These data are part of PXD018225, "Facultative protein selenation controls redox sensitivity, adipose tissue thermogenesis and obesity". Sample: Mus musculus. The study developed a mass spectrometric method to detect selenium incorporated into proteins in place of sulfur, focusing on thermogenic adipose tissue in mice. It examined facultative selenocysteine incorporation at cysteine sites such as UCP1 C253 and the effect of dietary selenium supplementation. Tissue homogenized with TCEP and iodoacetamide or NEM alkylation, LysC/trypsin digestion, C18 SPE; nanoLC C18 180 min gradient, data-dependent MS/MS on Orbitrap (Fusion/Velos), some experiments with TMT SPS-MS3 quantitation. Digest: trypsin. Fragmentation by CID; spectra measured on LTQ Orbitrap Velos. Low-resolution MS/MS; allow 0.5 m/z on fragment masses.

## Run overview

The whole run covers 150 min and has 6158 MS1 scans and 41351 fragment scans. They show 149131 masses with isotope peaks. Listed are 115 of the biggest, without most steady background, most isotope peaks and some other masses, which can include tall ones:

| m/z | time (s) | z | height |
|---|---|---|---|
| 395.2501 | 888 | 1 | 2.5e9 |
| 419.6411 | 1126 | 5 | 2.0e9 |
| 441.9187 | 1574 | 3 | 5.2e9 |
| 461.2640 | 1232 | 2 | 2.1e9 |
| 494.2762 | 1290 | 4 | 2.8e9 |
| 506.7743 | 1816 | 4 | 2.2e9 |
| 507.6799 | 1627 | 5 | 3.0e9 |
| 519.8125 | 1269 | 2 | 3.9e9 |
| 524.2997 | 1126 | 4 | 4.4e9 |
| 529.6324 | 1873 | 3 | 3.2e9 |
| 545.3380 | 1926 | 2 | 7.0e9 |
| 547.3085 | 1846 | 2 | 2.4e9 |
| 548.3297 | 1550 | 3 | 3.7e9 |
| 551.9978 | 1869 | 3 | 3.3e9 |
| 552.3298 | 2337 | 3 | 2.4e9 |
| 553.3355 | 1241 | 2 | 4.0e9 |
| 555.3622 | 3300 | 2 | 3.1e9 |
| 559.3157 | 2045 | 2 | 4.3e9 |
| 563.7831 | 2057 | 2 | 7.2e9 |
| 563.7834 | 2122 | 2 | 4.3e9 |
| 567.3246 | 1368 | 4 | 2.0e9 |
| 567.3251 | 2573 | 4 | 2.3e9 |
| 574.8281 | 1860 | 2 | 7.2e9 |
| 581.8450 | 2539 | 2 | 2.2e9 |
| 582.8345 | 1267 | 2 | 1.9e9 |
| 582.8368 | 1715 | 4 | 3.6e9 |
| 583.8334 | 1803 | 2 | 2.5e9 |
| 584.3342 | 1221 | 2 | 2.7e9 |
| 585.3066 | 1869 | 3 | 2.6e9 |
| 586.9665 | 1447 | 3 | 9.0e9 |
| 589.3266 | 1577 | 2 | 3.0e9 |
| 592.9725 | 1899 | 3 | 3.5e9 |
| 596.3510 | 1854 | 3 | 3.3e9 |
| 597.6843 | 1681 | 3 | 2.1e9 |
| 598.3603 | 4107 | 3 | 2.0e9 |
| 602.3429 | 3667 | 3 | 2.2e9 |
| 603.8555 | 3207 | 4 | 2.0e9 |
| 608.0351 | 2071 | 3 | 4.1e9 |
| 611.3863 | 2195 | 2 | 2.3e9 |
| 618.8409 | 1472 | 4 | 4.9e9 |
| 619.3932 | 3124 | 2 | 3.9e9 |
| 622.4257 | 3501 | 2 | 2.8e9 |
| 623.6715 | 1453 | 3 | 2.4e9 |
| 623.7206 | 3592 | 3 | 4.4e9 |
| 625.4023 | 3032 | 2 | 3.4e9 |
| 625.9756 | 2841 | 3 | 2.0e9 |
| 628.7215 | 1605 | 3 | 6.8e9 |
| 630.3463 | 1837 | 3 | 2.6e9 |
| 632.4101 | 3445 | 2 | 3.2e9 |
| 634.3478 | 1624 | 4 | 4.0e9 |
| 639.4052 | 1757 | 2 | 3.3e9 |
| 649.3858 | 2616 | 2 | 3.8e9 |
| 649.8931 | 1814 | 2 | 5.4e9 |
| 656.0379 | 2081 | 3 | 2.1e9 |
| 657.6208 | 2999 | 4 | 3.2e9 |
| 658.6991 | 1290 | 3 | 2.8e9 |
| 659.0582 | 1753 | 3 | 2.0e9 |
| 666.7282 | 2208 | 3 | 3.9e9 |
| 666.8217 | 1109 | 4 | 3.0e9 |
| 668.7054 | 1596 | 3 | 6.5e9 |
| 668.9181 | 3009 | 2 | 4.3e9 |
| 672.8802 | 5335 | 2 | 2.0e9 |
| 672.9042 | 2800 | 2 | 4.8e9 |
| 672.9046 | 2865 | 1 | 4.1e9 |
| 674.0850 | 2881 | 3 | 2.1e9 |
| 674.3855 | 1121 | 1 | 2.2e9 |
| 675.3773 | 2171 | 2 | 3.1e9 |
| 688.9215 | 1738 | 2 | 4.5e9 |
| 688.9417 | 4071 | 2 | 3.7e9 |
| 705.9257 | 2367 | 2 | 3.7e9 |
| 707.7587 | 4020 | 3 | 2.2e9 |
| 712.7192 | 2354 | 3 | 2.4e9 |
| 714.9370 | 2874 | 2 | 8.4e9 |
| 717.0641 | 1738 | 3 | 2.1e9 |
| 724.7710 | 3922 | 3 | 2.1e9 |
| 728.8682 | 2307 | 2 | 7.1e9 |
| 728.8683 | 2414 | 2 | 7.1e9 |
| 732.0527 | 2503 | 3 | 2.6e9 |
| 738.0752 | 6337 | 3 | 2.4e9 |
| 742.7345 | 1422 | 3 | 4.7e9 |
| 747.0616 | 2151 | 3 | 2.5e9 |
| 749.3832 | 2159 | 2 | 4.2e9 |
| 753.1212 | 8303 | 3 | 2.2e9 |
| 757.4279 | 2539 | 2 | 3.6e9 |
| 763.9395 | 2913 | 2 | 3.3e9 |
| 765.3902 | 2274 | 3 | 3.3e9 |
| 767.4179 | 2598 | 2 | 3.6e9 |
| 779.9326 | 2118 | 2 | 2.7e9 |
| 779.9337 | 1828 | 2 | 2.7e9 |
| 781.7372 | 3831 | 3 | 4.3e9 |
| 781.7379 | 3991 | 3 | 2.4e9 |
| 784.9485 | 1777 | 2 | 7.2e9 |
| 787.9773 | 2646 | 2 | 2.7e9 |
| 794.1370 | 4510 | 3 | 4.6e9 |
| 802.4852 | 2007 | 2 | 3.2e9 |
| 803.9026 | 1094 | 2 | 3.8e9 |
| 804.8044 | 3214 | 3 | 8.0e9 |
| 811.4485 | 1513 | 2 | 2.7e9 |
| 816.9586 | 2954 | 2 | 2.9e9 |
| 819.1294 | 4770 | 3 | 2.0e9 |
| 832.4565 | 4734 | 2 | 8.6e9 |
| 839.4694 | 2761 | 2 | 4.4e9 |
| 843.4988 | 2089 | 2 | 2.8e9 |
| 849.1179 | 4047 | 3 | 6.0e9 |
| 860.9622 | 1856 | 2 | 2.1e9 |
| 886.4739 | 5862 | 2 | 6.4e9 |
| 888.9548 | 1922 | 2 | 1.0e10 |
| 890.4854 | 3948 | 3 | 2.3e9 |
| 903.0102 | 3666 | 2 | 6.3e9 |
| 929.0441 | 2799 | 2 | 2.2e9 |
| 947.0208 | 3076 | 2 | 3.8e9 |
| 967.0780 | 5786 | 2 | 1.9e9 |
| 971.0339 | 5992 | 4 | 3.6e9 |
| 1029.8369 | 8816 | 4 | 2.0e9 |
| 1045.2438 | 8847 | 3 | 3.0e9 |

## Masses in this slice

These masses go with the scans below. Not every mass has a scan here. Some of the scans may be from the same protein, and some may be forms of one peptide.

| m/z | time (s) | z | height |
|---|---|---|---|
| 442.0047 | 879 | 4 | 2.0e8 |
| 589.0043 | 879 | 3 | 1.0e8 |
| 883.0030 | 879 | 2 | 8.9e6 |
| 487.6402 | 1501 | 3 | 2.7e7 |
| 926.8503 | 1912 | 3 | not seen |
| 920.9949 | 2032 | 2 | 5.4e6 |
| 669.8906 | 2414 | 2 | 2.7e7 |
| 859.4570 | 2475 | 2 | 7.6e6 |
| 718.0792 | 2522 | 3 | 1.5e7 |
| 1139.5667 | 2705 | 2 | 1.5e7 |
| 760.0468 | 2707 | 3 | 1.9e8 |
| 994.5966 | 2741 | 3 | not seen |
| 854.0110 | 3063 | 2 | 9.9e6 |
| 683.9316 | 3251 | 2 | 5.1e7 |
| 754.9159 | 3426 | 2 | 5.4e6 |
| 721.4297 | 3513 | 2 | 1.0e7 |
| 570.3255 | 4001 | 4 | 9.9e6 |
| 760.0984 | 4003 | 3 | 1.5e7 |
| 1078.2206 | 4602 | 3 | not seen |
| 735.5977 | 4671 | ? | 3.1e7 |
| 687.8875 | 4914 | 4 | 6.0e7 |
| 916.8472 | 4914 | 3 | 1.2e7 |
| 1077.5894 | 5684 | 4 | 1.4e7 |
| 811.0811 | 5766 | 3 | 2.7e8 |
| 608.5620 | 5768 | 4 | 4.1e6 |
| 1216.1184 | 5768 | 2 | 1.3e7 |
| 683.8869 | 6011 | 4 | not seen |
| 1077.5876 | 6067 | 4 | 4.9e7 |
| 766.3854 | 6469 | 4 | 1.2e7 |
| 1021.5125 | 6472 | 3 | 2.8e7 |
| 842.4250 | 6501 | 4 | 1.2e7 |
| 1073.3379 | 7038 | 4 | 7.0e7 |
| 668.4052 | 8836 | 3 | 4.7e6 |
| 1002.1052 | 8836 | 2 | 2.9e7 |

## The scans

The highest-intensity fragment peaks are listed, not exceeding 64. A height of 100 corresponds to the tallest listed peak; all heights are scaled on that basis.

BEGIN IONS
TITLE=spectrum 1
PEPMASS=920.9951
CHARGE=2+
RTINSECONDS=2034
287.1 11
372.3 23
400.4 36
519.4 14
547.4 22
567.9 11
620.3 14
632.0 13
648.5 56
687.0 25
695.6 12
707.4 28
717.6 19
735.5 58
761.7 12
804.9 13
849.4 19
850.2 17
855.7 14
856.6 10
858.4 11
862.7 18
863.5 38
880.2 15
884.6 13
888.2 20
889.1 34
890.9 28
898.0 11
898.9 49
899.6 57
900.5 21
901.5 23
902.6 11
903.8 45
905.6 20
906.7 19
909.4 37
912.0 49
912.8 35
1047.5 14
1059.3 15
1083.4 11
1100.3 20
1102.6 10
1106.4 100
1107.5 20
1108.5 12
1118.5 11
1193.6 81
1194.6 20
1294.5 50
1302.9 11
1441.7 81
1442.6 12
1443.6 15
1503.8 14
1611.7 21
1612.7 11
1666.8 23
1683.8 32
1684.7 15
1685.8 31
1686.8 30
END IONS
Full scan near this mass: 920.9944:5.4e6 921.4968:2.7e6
Marked peaks:
707.4,y5
1106.4,y9
1193.6,y10 +S
1294.5,y11 +T
1441.7,y12 +F
287.1,b1 +[TMT6plex]-G
400.4,b2 +I
547.4,b3 +F
648.5,b4 +T
735.5,b5 +S
1047.5,b8 +PTN
1503.8,b12
1666.8,b13 +Y
717.6,b5-H2O
372.3,a2
519.4,a3
620.3,a4
912.0,parent-H2O++
1107.5,y9 isotope
1194.6,y10 isotope
1442.6,y12 isotope
Possible sequences: {"[TMT6plex]-GIFTSPTNSQQLYR": "firm, 99%"}

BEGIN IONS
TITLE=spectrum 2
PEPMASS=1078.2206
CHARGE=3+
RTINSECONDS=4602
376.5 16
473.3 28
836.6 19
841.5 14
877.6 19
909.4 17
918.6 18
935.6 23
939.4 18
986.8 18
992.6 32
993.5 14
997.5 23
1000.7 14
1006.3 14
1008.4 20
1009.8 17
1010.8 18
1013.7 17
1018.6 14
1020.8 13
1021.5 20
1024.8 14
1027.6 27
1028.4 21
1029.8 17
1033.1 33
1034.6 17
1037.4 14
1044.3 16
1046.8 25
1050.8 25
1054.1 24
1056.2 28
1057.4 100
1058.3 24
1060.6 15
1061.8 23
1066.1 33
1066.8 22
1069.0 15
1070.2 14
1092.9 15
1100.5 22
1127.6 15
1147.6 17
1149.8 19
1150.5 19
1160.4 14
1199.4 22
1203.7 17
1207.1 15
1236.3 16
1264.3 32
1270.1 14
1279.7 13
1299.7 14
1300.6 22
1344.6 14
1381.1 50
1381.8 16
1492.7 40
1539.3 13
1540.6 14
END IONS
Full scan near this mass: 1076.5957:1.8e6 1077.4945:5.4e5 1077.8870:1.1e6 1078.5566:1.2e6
Marked peaks: none made
Possible sequences: unidentified

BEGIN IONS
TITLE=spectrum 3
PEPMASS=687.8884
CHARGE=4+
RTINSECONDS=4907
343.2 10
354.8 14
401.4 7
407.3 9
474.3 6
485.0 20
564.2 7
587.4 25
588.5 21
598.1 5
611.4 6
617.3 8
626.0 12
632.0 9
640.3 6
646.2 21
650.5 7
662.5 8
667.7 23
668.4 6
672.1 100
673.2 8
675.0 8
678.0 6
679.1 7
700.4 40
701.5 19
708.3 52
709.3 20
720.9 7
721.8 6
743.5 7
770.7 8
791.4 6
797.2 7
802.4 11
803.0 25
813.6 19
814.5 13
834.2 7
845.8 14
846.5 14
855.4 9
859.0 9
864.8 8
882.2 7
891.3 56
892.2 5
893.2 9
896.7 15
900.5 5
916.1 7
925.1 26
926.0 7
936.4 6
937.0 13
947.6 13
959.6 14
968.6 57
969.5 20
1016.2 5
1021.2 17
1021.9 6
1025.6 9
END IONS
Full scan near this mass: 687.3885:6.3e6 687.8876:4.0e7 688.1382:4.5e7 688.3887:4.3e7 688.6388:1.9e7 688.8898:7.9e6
Marked peaks:
474.3,y4
611.4,y5 +H
708.3,y6 +P
354.8,y6++
855.4,y7 +M[Oxidation]
485.0,y8++ +L
720.9,y10++ +K[TMT6plex]D
802.4,y11++ +Y
896.7,y13++ +TS
925.1,y14++ +G
343.2,b1 +[TMT6plex]-I
587.4,b3 +PF
700.4,b4 +L
813.6,b5 +L
900.5,b6 +S
891.3,b12++
947.6,b13++ +L
1021.2,b14++ +M[Oxidation]
959.6,y15-H2O++
968.6,y15++ or y8
701.5,b4 isotope
709.3,y6 isotope
814.5,b5 isotope
Possible sequences: {"[TMT6plex]-IPFLLSGTSYK[TMT6plex]DLM[Oxidation]PHDLAR": "firm, 99%"}

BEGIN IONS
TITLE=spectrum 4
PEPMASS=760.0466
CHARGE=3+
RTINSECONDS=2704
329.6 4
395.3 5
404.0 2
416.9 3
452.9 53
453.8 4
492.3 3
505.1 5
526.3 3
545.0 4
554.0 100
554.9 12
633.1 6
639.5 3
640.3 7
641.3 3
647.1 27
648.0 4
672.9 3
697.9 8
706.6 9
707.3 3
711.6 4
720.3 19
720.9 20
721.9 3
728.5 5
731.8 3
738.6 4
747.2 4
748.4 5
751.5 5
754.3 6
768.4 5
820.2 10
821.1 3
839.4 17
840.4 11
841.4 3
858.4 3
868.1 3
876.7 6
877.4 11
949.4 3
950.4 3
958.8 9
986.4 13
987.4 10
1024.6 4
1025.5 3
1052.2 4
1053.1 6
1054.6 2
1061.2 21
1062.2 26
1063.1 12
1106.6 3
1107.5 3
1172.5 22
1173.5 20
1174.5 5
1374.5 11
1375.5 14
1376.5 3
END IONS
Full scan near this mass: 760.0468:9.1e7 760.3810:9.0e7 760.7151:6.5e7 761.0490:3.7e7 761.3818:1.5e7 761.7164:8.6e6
Marked peaks:
526.3,y4
640.3,y5 +N
768.4,y6 +Q
839.4,y7 +A
986.4,y8 +F
1172.5,y9 +W
1374.5,y11 +SD
395.3,b3++ +[TMT6plex]-K[TMT6plex]AM
452.9,b4++ +D
1106.6,b6 +SD
554.0,b6++
647.1,b7++ +W
720.3,b8++ +F
820.2,b10++ +AQ
877.4,b11++ +N
958.8,b12++ +Y
641.3,y5 isotope
840.4,y7 isotope
987.4,y8 isotope
1173.5,y9 isotope
Possible sequences: {"[TMT6plex]-K[TMT6plex]AMDSDWFAQNYMGR": "firm, 99%"}

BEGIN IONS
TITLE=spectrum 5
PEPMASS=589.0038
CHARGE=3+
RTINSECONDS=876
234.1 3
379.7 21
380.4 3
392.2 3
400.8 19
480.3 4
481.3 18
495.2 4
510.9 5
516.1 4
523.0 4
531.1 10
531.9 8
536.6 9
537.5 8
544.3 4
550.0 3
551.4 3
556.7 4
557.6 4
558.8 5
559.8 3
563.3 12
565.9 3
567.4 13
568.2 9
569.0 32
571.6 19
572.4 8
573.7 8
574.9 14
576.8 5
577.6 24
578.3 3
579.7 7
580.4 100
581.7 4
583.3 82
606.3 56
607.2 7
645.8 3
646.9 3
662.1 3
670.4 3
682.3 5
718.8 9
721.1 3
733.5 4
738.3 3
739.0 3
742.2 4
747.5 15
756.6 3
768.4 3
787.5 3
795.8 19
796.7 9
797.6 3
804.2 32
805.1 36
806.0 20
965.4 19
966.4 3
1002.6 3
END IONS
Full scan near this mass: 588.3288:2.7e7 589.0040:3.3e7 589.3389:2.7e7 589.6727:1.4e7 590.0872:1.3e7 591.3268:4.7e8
Marked peaks:
606.3,y5
965.4,y8 +PFD
400.8,b3++ +[TMT6plex]-K[TMT6plex]GR
523.0,b5++ +PF
580.4,b6++ +D
662.1,b7++ +Y
718.8,b8++ +N
747.5,b9++ +G
795.8,b10++ +P
531.1,b10+++
571.6,b6-H2O++
583.3,parent-H2O+++
607.2,y5 isotope
966.4,y8 isotope
Possible sequences: {"[TMT6plex]-K[TMT6plex]GRPFDYNGPR": "firm, 98%"}

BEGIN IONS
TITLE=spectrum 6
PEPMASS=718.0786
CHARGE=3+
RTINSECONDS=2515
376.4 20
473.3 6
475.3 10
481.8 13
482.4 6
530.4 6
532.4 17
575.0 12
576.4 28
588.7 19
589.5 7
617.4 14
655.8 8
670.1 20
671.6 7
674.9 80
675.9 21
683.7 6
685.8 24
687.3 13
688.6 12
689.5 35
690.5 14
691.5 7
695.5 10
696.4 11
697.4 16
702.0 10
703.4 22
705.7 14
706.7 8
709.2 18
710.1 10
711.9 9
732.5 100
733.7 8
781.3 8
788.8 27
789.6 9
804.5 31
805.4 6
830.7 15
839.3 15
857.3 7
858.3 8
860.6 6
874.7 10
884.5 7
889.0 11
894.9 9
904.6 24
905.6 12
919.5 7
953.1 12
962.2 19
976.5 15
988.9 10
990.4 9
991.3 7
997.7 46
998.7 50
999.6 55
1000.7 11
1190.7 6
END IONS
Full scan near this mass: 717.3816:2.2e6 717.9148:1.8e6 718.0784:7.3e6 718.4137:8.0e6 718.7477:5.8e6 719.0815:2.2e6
Marked peaks:
376.4,y1 +K[TMT6plex]
475.3,y2 +V
576.4,y3 +T
689.5,y4 +I
804.5,y5 +D
919.5,y6 +D
976.5,y7 +G
1190.7,y9 +TL
904.6,y12++ +MK[TMT6plex]E
481.8,b4++
532.4,b5++ +T
588.7,b6++ +L
617.4,b7++ +G
674.9,b8++ +D
732.5,b9++ +D
788.8,b10++ +I
889.0,b12++ +TV
671.6,y4-H2O
839.3,y11++ or b11++
690.5,y4 isotope
Possible sequences: {"[TMT6plex]-DMK[TMT6plex]ETLGDDITVK[TMT6plex]": "firm, 99%"}

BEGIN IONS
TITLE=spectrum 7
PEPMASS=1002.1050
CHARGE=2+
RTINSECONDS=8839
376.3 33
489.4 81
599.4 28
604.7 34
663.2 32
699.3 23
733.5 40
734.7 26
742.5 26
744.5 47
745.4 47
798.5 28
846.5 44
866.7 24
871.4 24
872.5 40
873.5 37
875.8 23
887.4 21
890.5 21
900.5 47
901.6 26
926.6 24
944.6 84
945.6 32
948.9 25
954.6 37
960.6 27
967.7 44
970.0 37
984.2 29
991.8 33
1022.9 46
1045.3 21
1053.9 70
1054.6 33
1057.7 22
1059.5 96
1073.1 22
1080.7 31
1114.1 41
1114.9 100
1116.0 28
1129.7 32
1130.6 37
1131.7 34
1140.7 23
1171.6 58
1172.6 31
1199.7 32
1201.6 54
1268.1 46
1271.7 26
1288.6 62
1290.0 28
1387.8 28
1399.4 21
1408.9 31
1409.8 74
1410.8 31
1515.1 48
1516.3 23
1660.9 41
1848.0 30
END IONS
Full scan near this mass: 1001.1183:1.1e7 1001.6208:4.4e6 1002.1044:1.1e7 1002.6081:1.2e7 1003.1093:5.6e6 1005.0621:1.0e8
Marked peaks:
376.3,y1 +K[TMT6plex]
489.4,y2 +L
887.4,y6
944.6,y7 +G
1057.7,y8 +L
1114.9,y9 +G
1201.6,y10 +S
1288.6,y11 +S
1387.8,y12 +V
1660.9,y14 +SW
1059.5,b8
926.6,y7-H2O
1271.7,y11-NH3
599.4,b3-NH3
871.4,b6-H2O
945.6,y7 isotope
1116.0,y9 isotope
Possible sequences: {"[TMT6plex]-LSWVSSGLGGLLDLK[TMT6plex]": "firm, 99%"}

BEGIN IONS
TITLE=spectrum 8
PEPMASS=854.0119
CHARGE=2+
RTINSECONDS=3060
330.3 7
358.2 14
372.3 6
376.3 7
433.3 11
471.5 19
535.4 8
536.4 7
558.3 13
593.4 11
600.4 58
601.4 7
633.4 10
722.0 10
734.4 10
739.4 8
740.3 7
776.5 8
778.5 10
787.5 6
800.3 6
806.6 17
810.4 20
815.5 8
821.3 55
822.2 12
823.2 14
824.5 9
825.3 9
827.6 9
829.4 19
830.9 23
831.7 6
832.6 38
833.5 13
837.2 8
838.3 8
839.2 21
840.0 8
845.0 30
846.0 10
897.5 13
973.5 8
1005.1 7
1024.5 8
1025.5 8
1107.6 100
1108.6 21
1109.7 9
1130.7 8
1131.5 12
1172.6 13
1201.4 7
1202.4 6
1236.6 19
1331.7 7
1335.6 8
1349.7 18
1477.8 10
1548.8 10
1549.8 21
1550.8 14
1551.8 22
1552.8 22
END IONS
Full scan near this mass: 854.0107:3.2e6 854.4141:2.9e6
Marked peaks:
376.3,y1 +K[TMT6plex]
433.3,y2 +G
633.4,y4 +SL
734.4,y5 +T
897.5,y6 +Y
1107.6,y8 +PI
1236.6,y9 +E
1349.7,y10 +L
358.2,b1 +[TMT6plex]-Q
600.4,b3 +LE
810.4,b5 +PI
973.5,b6 +Y
1331.7,b10
330.3,a1
845.0,parent-H2O++
601.4,b3 isotope
1108.6,y8 isotope
Possible sequences: {"[TMT6plex]-QLEPIYTSLGK[TMT6plex]": "firm, 99%"}

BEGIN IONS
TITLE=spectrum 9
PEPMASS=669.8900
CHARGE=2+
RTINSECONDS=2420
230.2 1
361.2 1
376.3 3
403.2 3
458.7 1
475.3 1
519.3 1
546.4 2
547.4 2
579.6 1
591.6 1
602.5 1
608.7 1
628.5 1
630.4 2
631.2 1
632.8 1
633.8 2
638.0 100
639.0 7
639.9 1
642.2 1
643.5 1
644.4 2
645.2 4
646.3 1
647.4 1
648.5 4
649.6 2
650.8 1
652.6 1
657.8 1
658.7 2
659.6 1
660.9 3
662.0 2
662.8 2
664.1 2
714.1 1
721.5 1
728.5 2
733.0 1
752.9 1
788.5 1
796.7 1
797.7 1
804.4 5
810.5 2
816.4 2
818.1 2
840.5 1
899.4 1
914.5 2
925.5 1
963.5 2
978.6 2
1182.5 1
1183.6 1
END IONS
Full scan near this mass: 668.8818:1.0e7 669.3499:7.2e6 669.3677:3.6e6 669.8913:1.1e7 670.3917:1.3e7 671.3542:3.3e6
Marked peaks:
376.3,y1 +K[TMT6plex]
660.9,parent-H2O++
Possible sequences: {"[TMT6plex]-MWM[Oxidation]VAVK[TMT6plex]": "good, 90%"}

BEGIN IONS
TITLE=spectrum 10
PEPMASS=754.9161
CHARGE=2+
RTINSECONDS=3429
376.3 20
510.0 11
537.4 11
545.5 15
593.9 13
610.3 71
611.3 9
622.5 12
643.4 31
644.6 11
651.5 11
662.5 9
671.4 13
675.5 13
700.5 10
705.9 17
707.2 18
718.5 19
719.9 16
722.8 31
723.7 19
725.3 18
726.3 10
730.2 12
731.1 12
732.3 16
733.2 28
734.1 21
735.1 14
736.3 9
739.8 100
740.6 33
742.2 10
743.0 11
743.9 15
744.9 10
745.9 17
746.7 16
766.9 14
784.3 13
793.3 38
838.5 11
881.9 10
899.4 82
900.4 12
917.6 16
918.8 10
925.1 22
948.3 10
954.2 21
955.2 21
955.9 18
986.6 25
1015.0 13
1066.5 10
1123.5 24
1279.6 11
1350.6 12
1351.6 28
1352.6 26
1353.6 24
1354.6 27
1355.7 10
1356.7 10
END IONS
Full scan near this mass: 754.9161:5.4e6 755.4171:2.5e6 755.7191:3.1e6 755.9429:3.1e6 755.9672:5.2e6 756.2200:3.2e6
Marked peaks:
376.3,y1 +K[TMT6plex]
610.3,y3 +FS
725.3,y4 +D
838.5,y5 +L
1066.5,y6 +C[Nethylmaleimide]
1123.5,y7 +G
671.4,b4
784.3,b5 +L
899.4,b6 +D
745.9,parent-H2O++
611.3,y3 isotope
726.3,y4 isotope
900.4,b6 isotope
Possible sequences: {"[TMT6plex]-GVGC[Nethylmaleimide]LDFSK[TMT6plex]": "firm, 99%"}

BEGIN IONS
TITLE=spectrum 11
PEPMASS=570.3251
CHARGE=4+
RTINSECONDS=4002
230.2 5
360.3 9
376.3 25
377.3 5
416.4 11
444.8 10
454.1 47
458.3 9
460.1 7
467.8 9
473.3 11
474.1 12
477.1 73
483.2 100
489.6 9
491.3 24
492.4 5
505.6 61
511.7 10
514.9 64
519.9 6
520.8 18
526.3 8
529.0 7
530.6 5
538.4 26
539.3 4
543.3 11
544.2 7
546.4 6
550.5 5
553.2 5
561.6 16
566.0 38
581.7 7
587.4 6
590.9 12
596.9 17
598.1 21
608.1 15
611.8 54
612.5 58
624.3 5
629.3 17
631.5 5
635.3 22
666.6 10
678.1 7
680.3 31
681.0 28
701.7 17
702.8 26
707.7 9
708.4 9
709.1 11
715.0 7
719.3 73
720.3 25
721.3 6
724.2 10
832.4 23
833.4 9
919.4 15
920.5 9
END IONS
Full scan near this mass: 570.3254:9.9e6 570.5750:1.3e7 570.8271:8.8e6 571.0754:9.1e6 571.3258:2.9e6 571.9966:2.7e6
Marked peaks:
376.3,y1 +K[TMT6plex]
491.3,y2 +D
719.3,y3 +C[Nethylmaleimide]
360.3,y3++
832.4,y4 +L
919.4,y5 +S
460.1,y5++
529.0,y6++ +H
416.4,b3++ +[TMT6plex]-MIK[TMT6plex]
538.4,b5++ +PF
611.8,b6++ +F
680.3,b7++ +H
454.1,b7+++
635.3,b11+++
715.0,b8-H2O++
483.2,b8+++ or y9+++
724.2,b8++ or y9++
566.0,parent-H2O++++
377.3,y1 isotope
492.4,y2 isotope
720.3,y3 isotope
833.4,y4 isotope
920.5,y5 isotope
Possible sequences: {"[TMT6plex]-MIK[TMT6plex]PFFHSLC[Nethylmaleimide]DK[TMT6plex]": "firm, 99%"}

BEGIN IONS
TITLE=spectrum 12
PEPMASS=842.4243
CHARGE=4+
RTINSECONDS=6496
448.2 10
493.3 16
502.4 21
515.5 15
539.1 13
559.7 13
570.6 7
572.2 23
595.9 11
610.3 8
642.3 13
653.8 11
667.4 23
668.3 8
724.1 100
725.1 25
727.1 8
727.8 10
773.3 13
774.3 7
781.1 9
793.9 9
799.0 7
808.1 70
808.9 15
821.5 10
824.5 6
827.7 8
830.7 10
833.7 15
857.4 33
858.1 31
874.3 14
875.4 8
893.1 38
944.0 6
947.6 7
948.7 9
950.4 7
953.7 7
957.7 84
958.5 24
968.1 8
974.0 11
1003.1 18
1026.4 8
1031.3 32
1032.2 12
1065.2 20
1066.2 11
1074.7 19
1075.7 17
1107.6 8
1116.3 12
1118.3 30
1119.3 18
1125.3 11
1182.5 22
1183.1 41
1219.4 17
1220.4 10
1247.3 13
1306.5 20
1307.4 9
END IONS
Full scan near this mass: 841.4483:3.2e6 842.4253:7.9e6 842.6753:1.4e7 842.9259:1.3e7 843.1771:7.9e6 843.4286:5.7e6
Marked peaks:
448.2,y4
642.3,y6 +GH
773.3,y7 +M
874.3,y8 +T
1118.3,y10 +N[Deamidated]E
559.7,y10++
1219.4,y11 +T
610.3,y11++
1306.5,y12 +S
653.8,y12++
827.7,y15++ +AEF
1107.6,b7
667.4,b9++ +PE
724.1,b10++ +L
808.1,b12++ +PA
857.4,b13++ +V
893.1,b14++ +A
957.7,b15++ +E
1031.3,b16++ +F
1074.7,b17++ +S
1125.3,b18++ +T
1182.5,b19++ +N[Deamidated]
1247.3,b20++ +E
974.0,b24+++
948.7,b15-H2O++
1003.1,y9 or b25+++
774.3,y7 isotope
875.4,y8 isotope
1119.3,y10 isotope
1220.4,y11 isotope
1307.4,y12 isotope
Possible sequences: {"[TMT6plex]-FRLNFLSPELPAVAEFSTN[Deamidated]ETMGHSADR": "firm, 98%"}

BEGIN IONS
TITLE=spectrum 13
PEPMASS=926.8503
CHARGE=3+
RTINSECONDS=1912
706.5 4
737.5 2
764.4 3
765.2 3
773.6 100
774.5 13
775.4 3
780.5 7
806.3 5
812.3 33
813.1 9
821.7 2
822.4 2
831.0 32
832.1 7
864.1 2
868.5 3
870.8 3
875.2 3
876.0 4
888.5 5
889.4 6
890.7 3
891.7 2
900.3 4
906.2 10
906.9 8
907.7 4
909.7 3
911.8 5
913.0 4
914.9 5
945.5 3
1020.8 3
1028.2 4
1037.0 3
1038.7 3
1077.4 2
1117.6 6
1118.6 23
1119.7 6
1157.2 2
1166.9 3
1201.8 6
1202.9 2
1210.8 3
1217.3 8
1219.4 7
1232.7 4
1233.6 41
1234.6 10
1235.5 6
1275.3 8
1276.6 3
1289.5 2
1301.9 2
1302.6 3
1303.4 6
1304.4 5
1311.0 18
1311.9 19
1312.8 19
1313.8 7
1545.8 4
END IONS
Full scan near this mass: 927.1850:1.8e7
Marked peaks:
706.5,y4
1545.8,y12
773.6,y12++
831.0,y13++ +N[Deamidated]
888.5,y14++ +D
1117.6,y16++ +TK[TMT6plex]
1217.3,y18++ +TV
812.3,y18+++
1118.6,b6
1233.6,b7 +N[Deamidated]
780.5,b10++ +GIR
1037.0,b15++
906.9,b13-H2O++
1119.7,b6 isotope
1234.6,b7 isotope
Possible sequences: {"[TMT6plex]-DTVTK[TMT6plex]DN[Deamidated]GIRPSSLEQMAK[TMT6plex]": "firm, 98%"}

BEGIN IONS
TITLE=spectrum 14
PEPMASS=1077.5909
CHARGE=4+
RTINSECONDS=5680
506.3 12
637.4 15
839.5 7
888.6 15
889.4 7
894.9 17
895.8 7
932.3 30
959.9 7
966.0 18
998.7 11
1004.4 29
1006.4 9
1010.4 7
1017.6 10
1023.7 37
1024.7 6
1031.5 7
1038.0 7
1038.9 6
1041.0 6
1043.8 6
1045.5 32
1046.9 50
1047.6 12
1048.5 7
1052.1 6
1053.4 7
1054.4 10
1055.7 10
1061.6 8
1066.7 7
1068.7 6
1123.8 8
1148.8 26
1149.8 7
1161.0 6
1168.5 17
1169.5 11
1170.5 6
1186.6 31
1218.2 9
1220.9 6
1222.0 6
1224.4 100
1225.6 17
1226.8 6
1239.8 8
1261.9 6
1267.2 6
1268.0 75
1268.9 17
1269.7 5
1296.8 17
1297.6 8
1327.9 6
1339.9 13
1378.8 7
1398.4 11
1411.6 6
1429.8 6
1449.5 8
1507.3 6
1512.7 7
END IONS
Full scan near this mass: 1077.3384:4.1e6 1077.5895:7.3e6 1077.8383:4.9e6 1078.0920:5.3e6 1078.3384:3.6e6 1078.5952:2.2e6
Marked peaks:
506.3,y4
637.4,y5 +M
1010.4,y8 +M[Oxidation]LI
1168.5,y10 +SA
1239.8,y11 +A
1512.7,y14 +TDG
1066.7,y20++
1123.8,b15++
1268.0,b18++ +NSS
894.9,b19+++ +F
1004.4,b22+++ +LTD
1023.7,b23+++ +G
1046.9,b24+++ +A
1148.8,b27+++ +SAM[Oxidation]
1186.6,b28+++ +L
1339.9,b32+++
1224.4,b17++ or b29+++
1296.8,y12 or b31+++
1169.5,y10 isotope
Possible sequences: {"[TMT6plex]-LK[TMT6plex]PAFIK[TMT6plex]PYGTVTAANSSFLTDGASAM[Oxidation]LIMSEDR selected as M+1": "good, 90%", "[TMT6plex]-LK[TMT6plex]PAFIK[TMT6plex]PYGTVTAANSSFLTDGASAMLIM[Oxidation]SEDR selected as M+1": "speculative, 5%"}

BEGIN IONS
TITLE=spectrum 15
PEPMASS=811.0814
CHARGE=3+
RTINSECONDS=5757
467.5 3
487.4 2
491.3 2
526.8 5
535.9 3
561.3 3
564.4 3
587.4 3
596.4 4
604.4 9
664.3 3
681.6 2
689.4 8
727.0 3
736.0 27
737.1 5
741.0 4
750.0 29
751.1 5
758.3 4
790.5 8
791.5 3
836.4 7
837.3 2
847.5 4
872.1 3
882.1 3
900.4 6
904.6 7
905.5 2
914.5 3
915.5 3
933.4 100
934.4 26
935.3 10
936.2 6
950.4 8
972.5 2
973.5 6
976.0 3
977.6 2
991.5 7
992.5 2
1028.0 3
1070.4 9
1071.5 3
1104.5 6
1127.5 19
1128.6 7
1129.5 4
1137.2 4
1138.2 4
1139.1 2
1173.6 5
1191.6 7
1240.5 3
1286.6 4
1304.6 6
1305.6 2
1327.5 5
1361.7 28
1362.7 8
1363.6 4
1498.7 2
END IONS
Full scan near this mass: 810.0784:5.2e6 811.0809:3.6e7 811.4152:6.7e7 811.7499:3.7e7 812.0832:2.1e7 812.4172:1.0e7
Marked peaks:
561.3,y4
689.4,y6 +GA
836.4,y7 +F
933.4,y8 +P
1070.4,y9 +H
1127.5,y10 +G
564.4,y10++
1240.5,y11 +L
1327.5,y12 +S
664.3,y12++
914.5,y17++
1028.0,y19++ +NI
491.3,b2 +[TMT6plex]-FN
604.4,b3 +I
790.5,b4 +W
847.5,b5 +G
991.5,b7 +GS
1104.5,b8 +L
1191.6,b9 +S
1304.6,b10 +L
1361.7,b11 +G
1498.7,b12 +H
750.0,b12++
872.1,b14++ +PF
973.5,b7-H2O
1173.6,b9-H2O
791.5,b4 isotope
837.3,y7 isotope
934.4,y8 isotope
992.5,b7 isotope
1071.5,y9 isotope
1128.6,y10 isotope
1305.6,b10 isotope
1362.7,b11 isotope
Possible sequences: {"[TMT6plex]-FNIWGGSLSLGHPFGATGC[Nethylmaleimide]R": "firm, 99%"}

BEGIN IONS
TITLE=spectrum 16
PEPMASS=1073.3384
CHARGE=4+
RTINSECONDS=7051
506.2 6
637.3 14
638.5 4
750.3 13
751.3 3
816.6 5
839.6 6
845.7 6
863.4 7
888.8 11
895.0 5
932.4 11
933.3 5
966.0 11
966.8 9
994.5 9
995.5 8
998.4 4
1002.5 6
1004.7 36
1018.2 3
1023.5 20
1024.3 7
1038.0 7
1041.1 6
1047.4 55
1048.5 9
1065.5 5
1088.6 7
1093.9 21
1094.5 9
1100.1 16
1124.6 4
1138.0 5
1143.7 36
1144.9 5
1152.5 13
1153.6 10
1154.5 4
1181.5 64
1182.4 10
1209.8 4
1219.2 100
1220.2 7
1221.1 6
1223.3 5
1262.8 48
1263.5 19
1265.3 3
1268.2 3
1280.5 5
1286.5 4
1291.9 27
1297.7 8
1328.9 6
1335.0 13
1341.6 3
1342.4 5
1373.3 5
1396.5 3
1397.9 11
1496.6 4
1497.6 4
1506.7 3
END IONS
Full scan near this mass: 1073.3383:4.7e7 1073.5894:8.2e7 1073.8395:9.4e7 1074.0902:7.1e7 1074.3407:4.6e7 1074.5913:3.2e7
Marked peaks:
506.2,y4
637.3,y5 +M
750.3,y6 +I
863.4,y7 +L
994.5,y8 +M
1065.5,y9 +A
1152.5,y10 +S
1280.5,y12 +GA
1496.6,y14 +TD
966.0,y18++
1397.9,b20++
932.4,b20+++
1004.7,b22+++ +TD
1100.1,b26+++
1219.2,b29+++ +MLI
1262.8,b30+++ +M
1263.5,y12-NH3
751.3,y6 isotope
1153.6,y10 isotope
Possible sequences: {"[TMT6plex]-LK[TMT6plex]PAFIK[TMT6plex]PYGTVTAANSSFLTDGASAMLIMSEDR": "firm, 99%"}

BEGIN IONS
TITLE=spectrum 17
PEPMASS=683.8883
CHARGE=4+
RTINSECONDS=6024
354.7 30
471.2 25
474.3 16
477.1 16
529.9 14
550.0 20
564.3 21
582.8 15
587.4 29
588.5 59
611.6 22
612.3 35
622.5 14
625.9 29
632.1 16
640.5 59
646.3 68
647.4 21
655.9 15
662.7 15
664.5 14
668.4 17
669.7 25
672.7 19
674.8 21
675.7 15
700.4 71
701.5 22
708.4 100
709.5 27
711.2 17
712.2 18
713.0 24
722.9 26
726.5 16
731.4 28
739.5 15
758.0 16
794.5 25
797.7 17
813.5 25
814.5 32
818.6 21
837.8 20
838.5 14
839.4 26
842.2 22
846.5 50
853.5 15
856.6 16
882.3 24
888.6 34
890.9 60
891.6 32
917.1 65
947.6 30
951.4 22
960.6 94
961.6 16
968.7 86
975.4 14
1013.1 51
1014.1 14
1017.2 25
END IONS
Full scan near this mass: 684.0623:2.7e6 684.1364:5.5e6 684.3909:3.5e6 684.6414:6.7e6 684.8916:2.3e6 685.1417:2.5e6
Compared with scan 3, the neutral mass is about 16.00 Da lighter. The peaks in common include scan 3's b3, b4, b5, b12++, b13++, y4 and y6. Moved by the same mass, divided by the ion's charge: that scan's b14++ to 1013.1, y7 to 839.4, y10++ to 713.0, y11++ to 794.5, y13++ to 888.6.
Marked peaks:
474.3,y4
708.4,y6 +PH
839.4,y7 +M
713.0,y10++ +K[TMT6plex]DL
794.5,y11++ +Y
888.6,y13++ +TS
917.1,y14++ +G
960.6,y15++ +S
1017.2,y16++ +L
587.4,b3 +[TMT6plex]-IPF
700.4,b4 +L
813.5,b5 +L
890.9,b12++
947.6,b13++ +L
1013.1,b14++ +M
701.5,b4 isotope
709.5,y6 isotope
Possible sequences: {"[TMT6plex]-IPFLLSGTSYK[TMT6plex]DLMPHDLAR": "firm, 99%"}

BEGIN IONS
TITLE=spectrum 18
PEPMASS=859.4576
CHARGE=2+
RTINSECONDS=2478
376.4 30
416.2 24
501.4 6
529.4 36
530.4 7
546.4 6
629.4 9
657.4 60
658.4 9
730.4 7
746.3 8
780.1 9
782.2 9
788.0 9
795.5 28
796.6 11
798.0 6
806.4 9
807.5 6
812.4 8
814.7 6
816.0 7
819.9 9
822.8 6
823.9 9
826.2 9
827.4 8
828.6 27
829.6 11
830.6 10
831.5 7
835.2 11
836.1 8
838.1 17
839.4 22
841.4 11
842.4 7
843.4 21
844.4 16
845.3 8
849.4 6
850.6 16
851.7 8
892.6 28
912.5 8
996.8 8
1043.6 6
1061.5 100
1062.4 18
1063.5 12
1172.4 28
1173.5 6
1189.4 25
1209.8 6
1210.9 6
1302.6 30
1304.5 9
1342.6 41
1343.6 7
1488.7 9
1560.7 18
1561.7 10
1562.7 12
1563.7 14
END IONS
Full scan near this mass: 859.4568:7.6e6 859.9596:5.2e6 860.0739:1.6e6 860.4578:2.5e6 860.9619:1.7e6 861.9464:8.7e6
Marked peaks:
376.4,y1 +K[TMT6plex]
806.4,y4 +SC[Nethylmaleimide]D
1061.5,y7 +PSA
1189.4,y8 +Q
1302.6,y9 +I
416.2,b1 +[TMT6plex]-W
529.4,b2 +I
657.4,b3 +Q
841.4,b5 +PS
912.5,b6 +A
1342.6,b9 +SC[Nethylmaleimide]D
1172.4,y8-NH3
501.4,a2
629.4,a3
850.6,parent-H2O++
530.4,b2 isotope
658.4,b3 isotope
842.4,b5 isotope
1062.4,y7 isotope
1173.5,y8-NH3 isotope
1343.6,b9 isotope
Possible sequences: {"[TMT6plex]-WIQPSASC[Nethylmaleimide]DK[TMT6plex]": "firm, 99%"}

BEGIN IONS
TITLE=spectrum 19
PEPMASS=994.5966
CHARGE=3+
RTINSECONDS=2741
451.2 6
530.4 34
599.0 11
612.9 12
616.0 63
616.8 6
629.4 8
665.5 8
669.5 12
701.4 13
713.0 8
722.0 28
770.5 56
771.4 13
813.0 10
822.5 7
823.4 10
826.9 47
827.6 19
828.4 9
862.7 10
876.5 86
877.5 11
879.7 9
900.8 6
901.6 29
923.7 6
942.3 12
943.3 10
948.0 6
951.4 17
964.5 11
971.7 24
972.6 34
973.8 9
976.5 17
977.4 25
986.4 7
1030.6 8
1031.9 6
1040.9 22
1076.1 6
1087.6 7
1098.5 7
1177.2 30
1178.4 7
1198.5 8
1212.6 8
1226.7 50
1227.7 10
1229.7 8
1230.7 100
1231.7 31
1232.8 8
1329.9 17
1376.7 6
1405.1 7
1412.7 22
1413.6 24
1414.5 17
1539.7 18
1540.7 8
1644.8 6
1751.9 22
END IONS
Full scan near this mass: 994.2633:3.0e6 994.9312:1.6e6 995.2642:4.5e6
Marked peaks:
530.4,y3 +PGK[TMT6plex]
629.4,y4 +V
1230.7,y7 +PFK[TMT6plex]
616.0,y7++
1329.9,y8 +V
665.5,y8++
722.0,y9++ +I
823.4,y11++ +SD
879.7,y12++ +L
948.0,y13++ +H
976.5,y14++ +G
1040.9,y15++ +E
1098.5,y16++ +D
1198.5,y18++ +AQ
901.6,b4
451.2,b4++
1030.6,b5 +E
1087.6,b6 +G
612.9,b7++ +H
669.5,b8++ +L
1539.7,b10 +SD
770.5,b10++
826.9,b11++ +I
1751.9,b12 +V
876.5,b12++
1177.2,b15++ +PFK[TMT6plex]
1226.7,b16++ +V
1231.7,y7 isotope
1540.7,b10 isotope
Possible sequences: {"[TMT6plex]-K[TMT6plex]AQDEGHLSDIVPFK[TMT6plex]VPGK[TMT6plex]": "firm, 99%"}

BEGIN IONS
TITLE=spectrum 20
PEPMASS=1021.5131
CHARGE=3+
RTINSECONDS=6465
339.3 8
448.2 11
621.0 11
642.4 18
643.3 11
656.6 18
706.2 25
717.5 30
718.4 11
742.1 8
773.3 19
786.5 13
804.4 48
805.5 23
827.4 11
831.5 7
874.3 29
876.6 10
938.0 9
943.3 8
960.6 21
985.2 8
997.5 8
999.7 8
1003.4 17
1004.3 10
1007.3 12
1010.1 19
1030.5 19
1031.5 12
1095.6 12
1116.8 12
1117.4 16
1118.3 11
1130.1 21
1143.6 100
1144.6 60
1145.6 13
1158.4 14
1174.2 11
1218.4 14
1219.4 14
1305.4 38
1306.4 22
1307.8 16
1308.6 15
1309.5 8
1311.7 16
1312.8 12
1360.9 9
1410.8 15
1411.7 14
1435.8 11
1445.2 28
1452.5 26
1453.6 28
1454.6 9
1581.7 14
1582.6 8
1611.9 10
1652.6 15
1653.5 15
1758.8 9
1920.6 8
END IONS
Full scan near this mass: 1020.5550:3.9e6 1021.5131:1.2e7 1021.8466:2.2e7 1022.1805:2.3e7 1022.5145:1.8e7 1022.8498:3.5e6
Compared with scan 12, the neutral mass is about 304.15 Da lighter. Recurring here: scan 12's y4, y6, y7 and y8.
Marked peaks:
448.2,y4
642.4,y6 +GH
773.3,y7 +M
874.3,y8 +T
1003.4,y9 +E
1117.4,y10 +N
1218.4,y11 +T
1305.4,y12 +S
1452.5,y13 +F
1581.7,y14 +E
1652.6,y15 +A
876.6,y16++ +V
960.6,y18++ +PA
1130.1,y21++ +PEL
1360.9,y25++
717.5,b4
804.4,b5 +S
1143.6,b8 +PEL
621.0,b9++ +P
1311.7,b10 +A
1410.8,b11 +V
786.5,b5-H2O
1435.8,b25-H2O++
1030.5,b7 or b17++
718.4,b4 isotope
805.5,b5 isotope
1004.3,y9 isotope
1118.3,y10 isotope
1144.6,b8 isotope
1219.4,y11 isotope
1306.4,y12 isotope
1312.8,b10 isotope
1411.7,b11 isotope
1453.6,y13 isotope
1582.6,y14 isotope
1653.5,y15 isotope
Possible sequences: {"[TMT6plex]-LNFLSPELPAVAEFSTNETMGHSADR": "firm, 99%"}

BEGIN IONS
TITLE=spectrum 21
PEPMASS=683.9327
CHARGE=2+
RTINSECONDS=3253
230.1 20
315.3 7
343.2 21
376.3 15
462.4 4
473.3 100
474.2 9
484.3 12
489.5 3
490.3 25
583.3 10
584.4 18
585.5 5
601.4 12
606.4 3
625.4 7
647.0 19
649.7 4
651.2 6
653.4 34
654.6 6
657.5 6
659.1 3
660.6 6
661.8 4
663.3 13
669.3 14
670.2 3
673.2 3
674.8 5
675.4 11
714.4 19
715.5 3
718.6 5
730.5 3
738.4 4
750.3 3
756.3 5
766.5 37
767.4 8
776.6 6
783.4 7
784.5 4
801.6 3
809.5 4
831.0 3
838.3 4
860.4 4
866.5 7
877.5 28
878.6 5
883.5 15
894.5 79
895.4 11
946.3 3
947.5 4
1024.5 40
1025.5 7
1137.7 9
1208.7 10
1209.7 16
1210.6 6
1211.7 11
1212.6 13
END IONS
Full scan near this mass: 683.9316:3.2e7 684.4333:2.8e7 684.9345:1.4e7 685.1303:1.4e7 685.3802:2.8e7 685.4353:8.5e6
Marked peaks:
376.3,y1 +K[TMT6plex]
473.3,y2 +P
601.4,y3 +Q
714.4,y4 +L
877.5,y5 +Y
1024.5,y6 +F
343.2,b1 +[TMT6plex]-L
490.3,b2 +F
653.4,b3 +Y
766.5,b4 +L
894.5,b5 +Q
583.3,y3-H2O
584.4,y3-NH3
860.4,y5-NH3
315.3,a1
462.4,a2
625.4,a3
738.4,a4
866.5,a5
474.2,y2 isotope
585.5,y3-NH3 isotope
715.5,y4 isotope
767.4,b4 isotope
878.6,y5 isotope
895.4,b5 isotope
1025.5,y6 isotope
Possible sequences: {"[TMT6plex]-LFYLQPK[TMT6plex]": "firm, 99%"}

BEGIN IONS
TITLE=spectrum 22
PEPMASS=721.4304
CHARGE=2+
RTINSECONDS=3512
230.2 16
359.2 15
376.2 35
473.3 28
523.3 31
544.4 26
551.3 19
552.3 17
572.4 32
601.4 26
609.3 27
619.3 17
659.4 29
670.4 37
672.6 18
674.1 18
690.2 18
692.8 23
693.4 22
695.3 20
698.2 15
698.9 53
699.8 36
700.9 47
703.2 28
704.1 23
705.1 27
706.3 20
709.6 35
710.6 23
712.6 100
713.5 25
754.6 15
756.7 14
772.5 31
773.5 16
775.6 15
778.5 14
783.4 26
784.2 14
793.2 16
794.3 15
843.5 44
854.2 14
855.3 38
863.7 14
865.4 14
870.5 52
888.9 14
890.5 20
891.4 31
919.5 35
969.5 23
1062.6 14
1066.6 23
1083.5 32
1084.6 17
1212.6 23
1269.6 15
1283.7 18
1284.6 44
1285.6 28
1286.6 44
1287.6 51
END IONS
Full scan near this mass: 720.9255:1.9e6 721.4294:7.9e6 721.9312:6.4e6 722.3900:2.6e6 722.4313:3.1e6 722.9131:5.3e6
Marked peaks:
376.2,y1 +K[TMT6plex]
523.3,y2 +F
670.4,y3 +F
783.4,y4 +L
870.5,y5 +S
969.5,y6 +V
1083.5,y7 +N
359.2,b1 +[TMT6plex]-E
473.3,b2 +N
572.4,b3 +V
659.4,b4 +S
772.5,b5 +L
919.5,b6 +F
1066.6,b7 +F
544.4,a3
712.6,parent-H2O++
773.5,b5 isotope
1084.6,y7 isotope
Possible sequences: {"[TMT6plex]-ENVSLFFK[TMT6plex]": "firm, 99%"}

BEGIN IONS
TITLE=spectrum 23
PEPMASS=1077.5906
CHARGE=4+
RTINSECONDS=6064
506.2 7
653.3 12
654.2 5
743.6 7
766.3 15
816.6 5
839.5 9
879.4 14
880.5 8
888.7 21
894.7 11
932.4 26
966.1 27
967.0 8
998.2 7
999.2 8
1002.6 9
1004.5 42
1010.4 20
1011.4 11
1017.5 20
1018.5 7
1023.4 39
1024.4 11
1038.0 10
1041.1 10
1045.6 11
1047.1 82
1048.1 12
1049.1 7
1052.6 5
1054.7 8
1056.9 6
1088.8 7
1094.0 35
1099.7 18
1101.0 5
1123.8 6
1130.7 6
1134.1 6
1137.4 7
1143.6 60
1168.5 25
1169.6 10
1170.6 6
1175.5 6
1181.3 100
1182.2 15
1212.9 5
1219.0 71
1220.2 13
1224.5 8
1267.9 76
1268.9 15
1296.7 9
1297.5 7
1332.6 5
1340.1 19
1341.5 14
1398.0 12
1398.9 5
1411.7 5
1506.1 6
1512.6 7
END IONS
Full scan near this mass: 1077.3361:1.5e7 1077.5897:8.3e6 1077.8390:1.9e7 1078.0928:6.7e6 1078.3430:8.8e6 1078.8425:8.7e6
Marked peaks:
506.2,y4
653.3,y5 +M[Oxidation]
766.3,y6 +I
879.4,y7 +L
1010.4,y8 +M
1168.5,y10 +SA
1512.6,y14
743.6,b7++
1002.6,b12++
1052.6,b13++ +T
1123.8,b15++ +AA
1224.5,b17++ +NS
1267.9,b18++ +S
1341.5,b19++ +F
894.7,b19+++
1398.0,b20++ +L
932.4,b20+++
966.1,b21+++ +T
1506.1,b22++ +D
1004.5,b22+++
1023.4,b23+++ +G
1047.1,b24+++ +A
1099.7,b26+++ +SA
1219.0,b29+++ +MLI
1143.6,b27+++ or y22-H2O++
1296.7,y12 or b31+++
654.2,y5 isotope
880.5,y7 isotope
1011.4,y8 isotope
1169.6,y10 isotope
Possible sequences: {"[TMT6plex]-LK[TMT6plex]PAFIK[TMT6plex]PYGTVTAANSSFLTDGASAMLIM[Oxidation]SEDR selected as M+1": "good, 95%"}

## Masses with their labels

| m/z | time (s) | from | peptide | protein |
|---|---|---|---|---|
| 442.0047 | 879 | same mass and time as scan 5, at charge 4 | [TMT6plex]-K[TMT6plex]GRPFDYNGPR | Pdia4 |
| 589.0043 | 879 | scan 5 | [TMT6plex]-K[TMT6plex]GRPFDYNGPR | Pdia4 |
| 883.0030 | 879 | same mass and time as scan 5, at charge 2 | [TMT6plex]-K[TMT6plex]GRPFDYNGPR | Pdia4 |
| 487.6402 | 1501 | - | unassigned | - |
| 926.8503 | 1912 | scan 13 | [TMT6plex]-DTVTK[TMT6plex]DN[Deamidated]GIRPSSLEQMAK[TMT6plex] | Hadhb |
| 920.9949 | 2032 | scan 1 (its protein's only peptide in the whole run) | [TMT6plex]-GIFTSPTNSQQLYR | Arid5b (rests on one peptide) |
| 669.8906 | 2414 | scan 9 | [TMT6plex]-MWM[Oxidation]VAVK[TMT6plex] | Acbd5 |
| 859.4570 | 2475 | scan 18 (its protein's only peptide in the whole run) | [TMT6plex]-WIQPSASC[Nethylmaleimide]DK[TMT6plex] | Lemd3 (rests on one peptide) |
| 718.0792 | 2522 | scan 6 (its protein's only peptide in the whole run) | [TMT6plex]-DMK[TMT6plex]ETLGDDITVK[TMT6plex] | Sppl2a (rests on one peptide) |
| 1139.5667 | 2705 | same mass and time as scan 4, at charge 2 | [TMT6plex]-K[TMT6plex]AMDSDWFAQNYMGR | Hadhb |
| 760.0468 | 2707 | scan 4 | [TMT6plex]-K[TMT6plex]AMDSDWFAQNYMGR | Hadhb |
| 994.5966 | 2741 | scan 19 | [TMT6plex]-K[TMT6plex]AQDEGHLSDIVPFK[TMT6plex]VPGK[TMT6plex] | Hadhb |
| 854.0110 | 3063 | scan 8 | [TMT6plex]-QLEPIYTSLGK[TMT6plex] | Pdia4 |
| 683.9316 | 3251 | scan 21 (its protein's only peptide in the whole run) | [TMT6plex]-LFYLQPK[TMT6plex] | Abcd4 (rests on one peptide) |
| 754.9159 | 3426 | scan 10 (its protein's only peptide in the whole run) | [TMT6plex]-GVGC[Nethylmaleimide]LDFSK[TMT6plex] | Eml4 (rests on one peptide) |
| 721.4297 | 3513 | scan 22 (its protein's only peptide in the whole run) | [TMT6plex]-ENVSLFFK[TMT6plex] | Slc35a1 (rests on one peptide) |
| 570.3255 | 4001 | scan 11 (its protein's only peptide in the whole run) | [TMT6plex]-MIK[TMT6plex]PFFHSLC[Nethylmaleimide]DK[TMT6plex] | Txn (rests on one peptide) |
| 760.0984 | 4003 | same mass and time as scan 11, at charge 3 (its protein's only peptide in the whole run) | [TMT6plex]-MIK[TMT6plex]PFFHSLC[Nethylmaleimide]DK[TMT6plex] | Txn (rests on one peptide) |
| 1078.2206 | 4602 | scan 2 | unassigned | - |
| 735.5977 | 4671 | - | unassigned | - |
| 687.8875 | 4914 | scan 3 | [TMT6plex]-IPFLLSGTSYK[TMT6plex]DLM[Oxidation]PHDLAR | Hadhb |
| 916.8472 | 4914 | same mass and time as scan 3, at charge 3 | [TMT6plex]-IPFLLSGTSYK[TMT6plex]DLM[Oxidation]PHDLAR | Hadhb |
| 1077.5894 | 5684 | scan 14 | [TMT6plex]-LK[TMT6plex]PAFIK[TMT6plex]PYGTVTAANSSFLTDGASAM[Oxidation]LIMSEDR selected as M+1 (site uncertain) | Hadhb |
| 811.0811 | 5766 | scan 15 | [TMT6plex]-FNIWGGSLSLGHPFGATGC[Nethylmaleimide]R | Hadhb |
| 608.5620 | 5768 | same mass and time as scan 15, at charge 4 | [TMT6plex]-FNIWGGSLSLGHPFGATGC[Nethylmaleimide]R | Hadhb |
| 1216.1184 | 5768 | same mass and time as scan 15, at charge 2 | [TMT6plex]-FNIWGGSLSLGHPFGATGC[Nethylmaleimide]R | Hadhb |
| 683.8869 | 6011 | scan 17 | [TMT6plex]-IPFLLSGTSYK[TMT6plex]DLMPHDLAR | Hadhb |
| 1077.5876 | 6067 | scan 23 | [TMT6plex]-LK[TMT6plex]PAFIK[TMT6plex]PYGTVTAANSSFLTDGASAMLIM[Oxidation]SEDR selected as M+1 | Hadhb |
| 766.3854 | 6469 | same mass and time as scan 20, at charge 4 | [TMT6plex]-LNFLSPELPAVAEFSTNETMGHSADR | Hadhb |
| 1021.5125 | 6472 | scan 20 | [TMT6plex]-LNFLSPELPAVAEFSTNETMGHSADR | Hadhb |
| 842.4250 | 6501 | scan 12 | [TMT6plex]-FRLNFLSPELPAVAEFSTN[Deamidated]ETMGHSADR | Hadhb |
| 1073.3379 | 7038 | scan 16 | [TMT6plex]-LK[TMT6plex]PAFIK[TMT6plex]PYGTVTAANSSFLTDGASAMLIMSEDR | Hadhb |
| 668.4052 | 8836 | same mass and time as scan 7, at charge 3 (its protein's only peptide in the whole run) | [TMT6plex]-LSWVSSGLGGLLDLK[TMT6plex] | Il6st (rests on one peptide) |
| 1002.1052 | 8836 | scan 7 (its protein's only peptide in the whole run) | [TMT6plex]-LSWVSSGLGGLLDLK[TMT6plex] | Il6st (rests on one peptide) |

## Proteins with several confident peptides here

- Scans 3, 4, 12, 13, 14, 15, 16, 17, 19, 20 and 23: 8 peptides of Trifunctional enzyme subunit beta, mitochondrial (Hadhb, Q99JY0). These scans cover residues 63-82, 203-230, 255-326, 392-406 and 418-437 of its 475 residues.
- Scans 5 and 8: 2 peptides of Protein disulfide-isomerase A4 (Pdia4, P08003). These scans cover residues 253-263 and 553-563 of its 638 residues.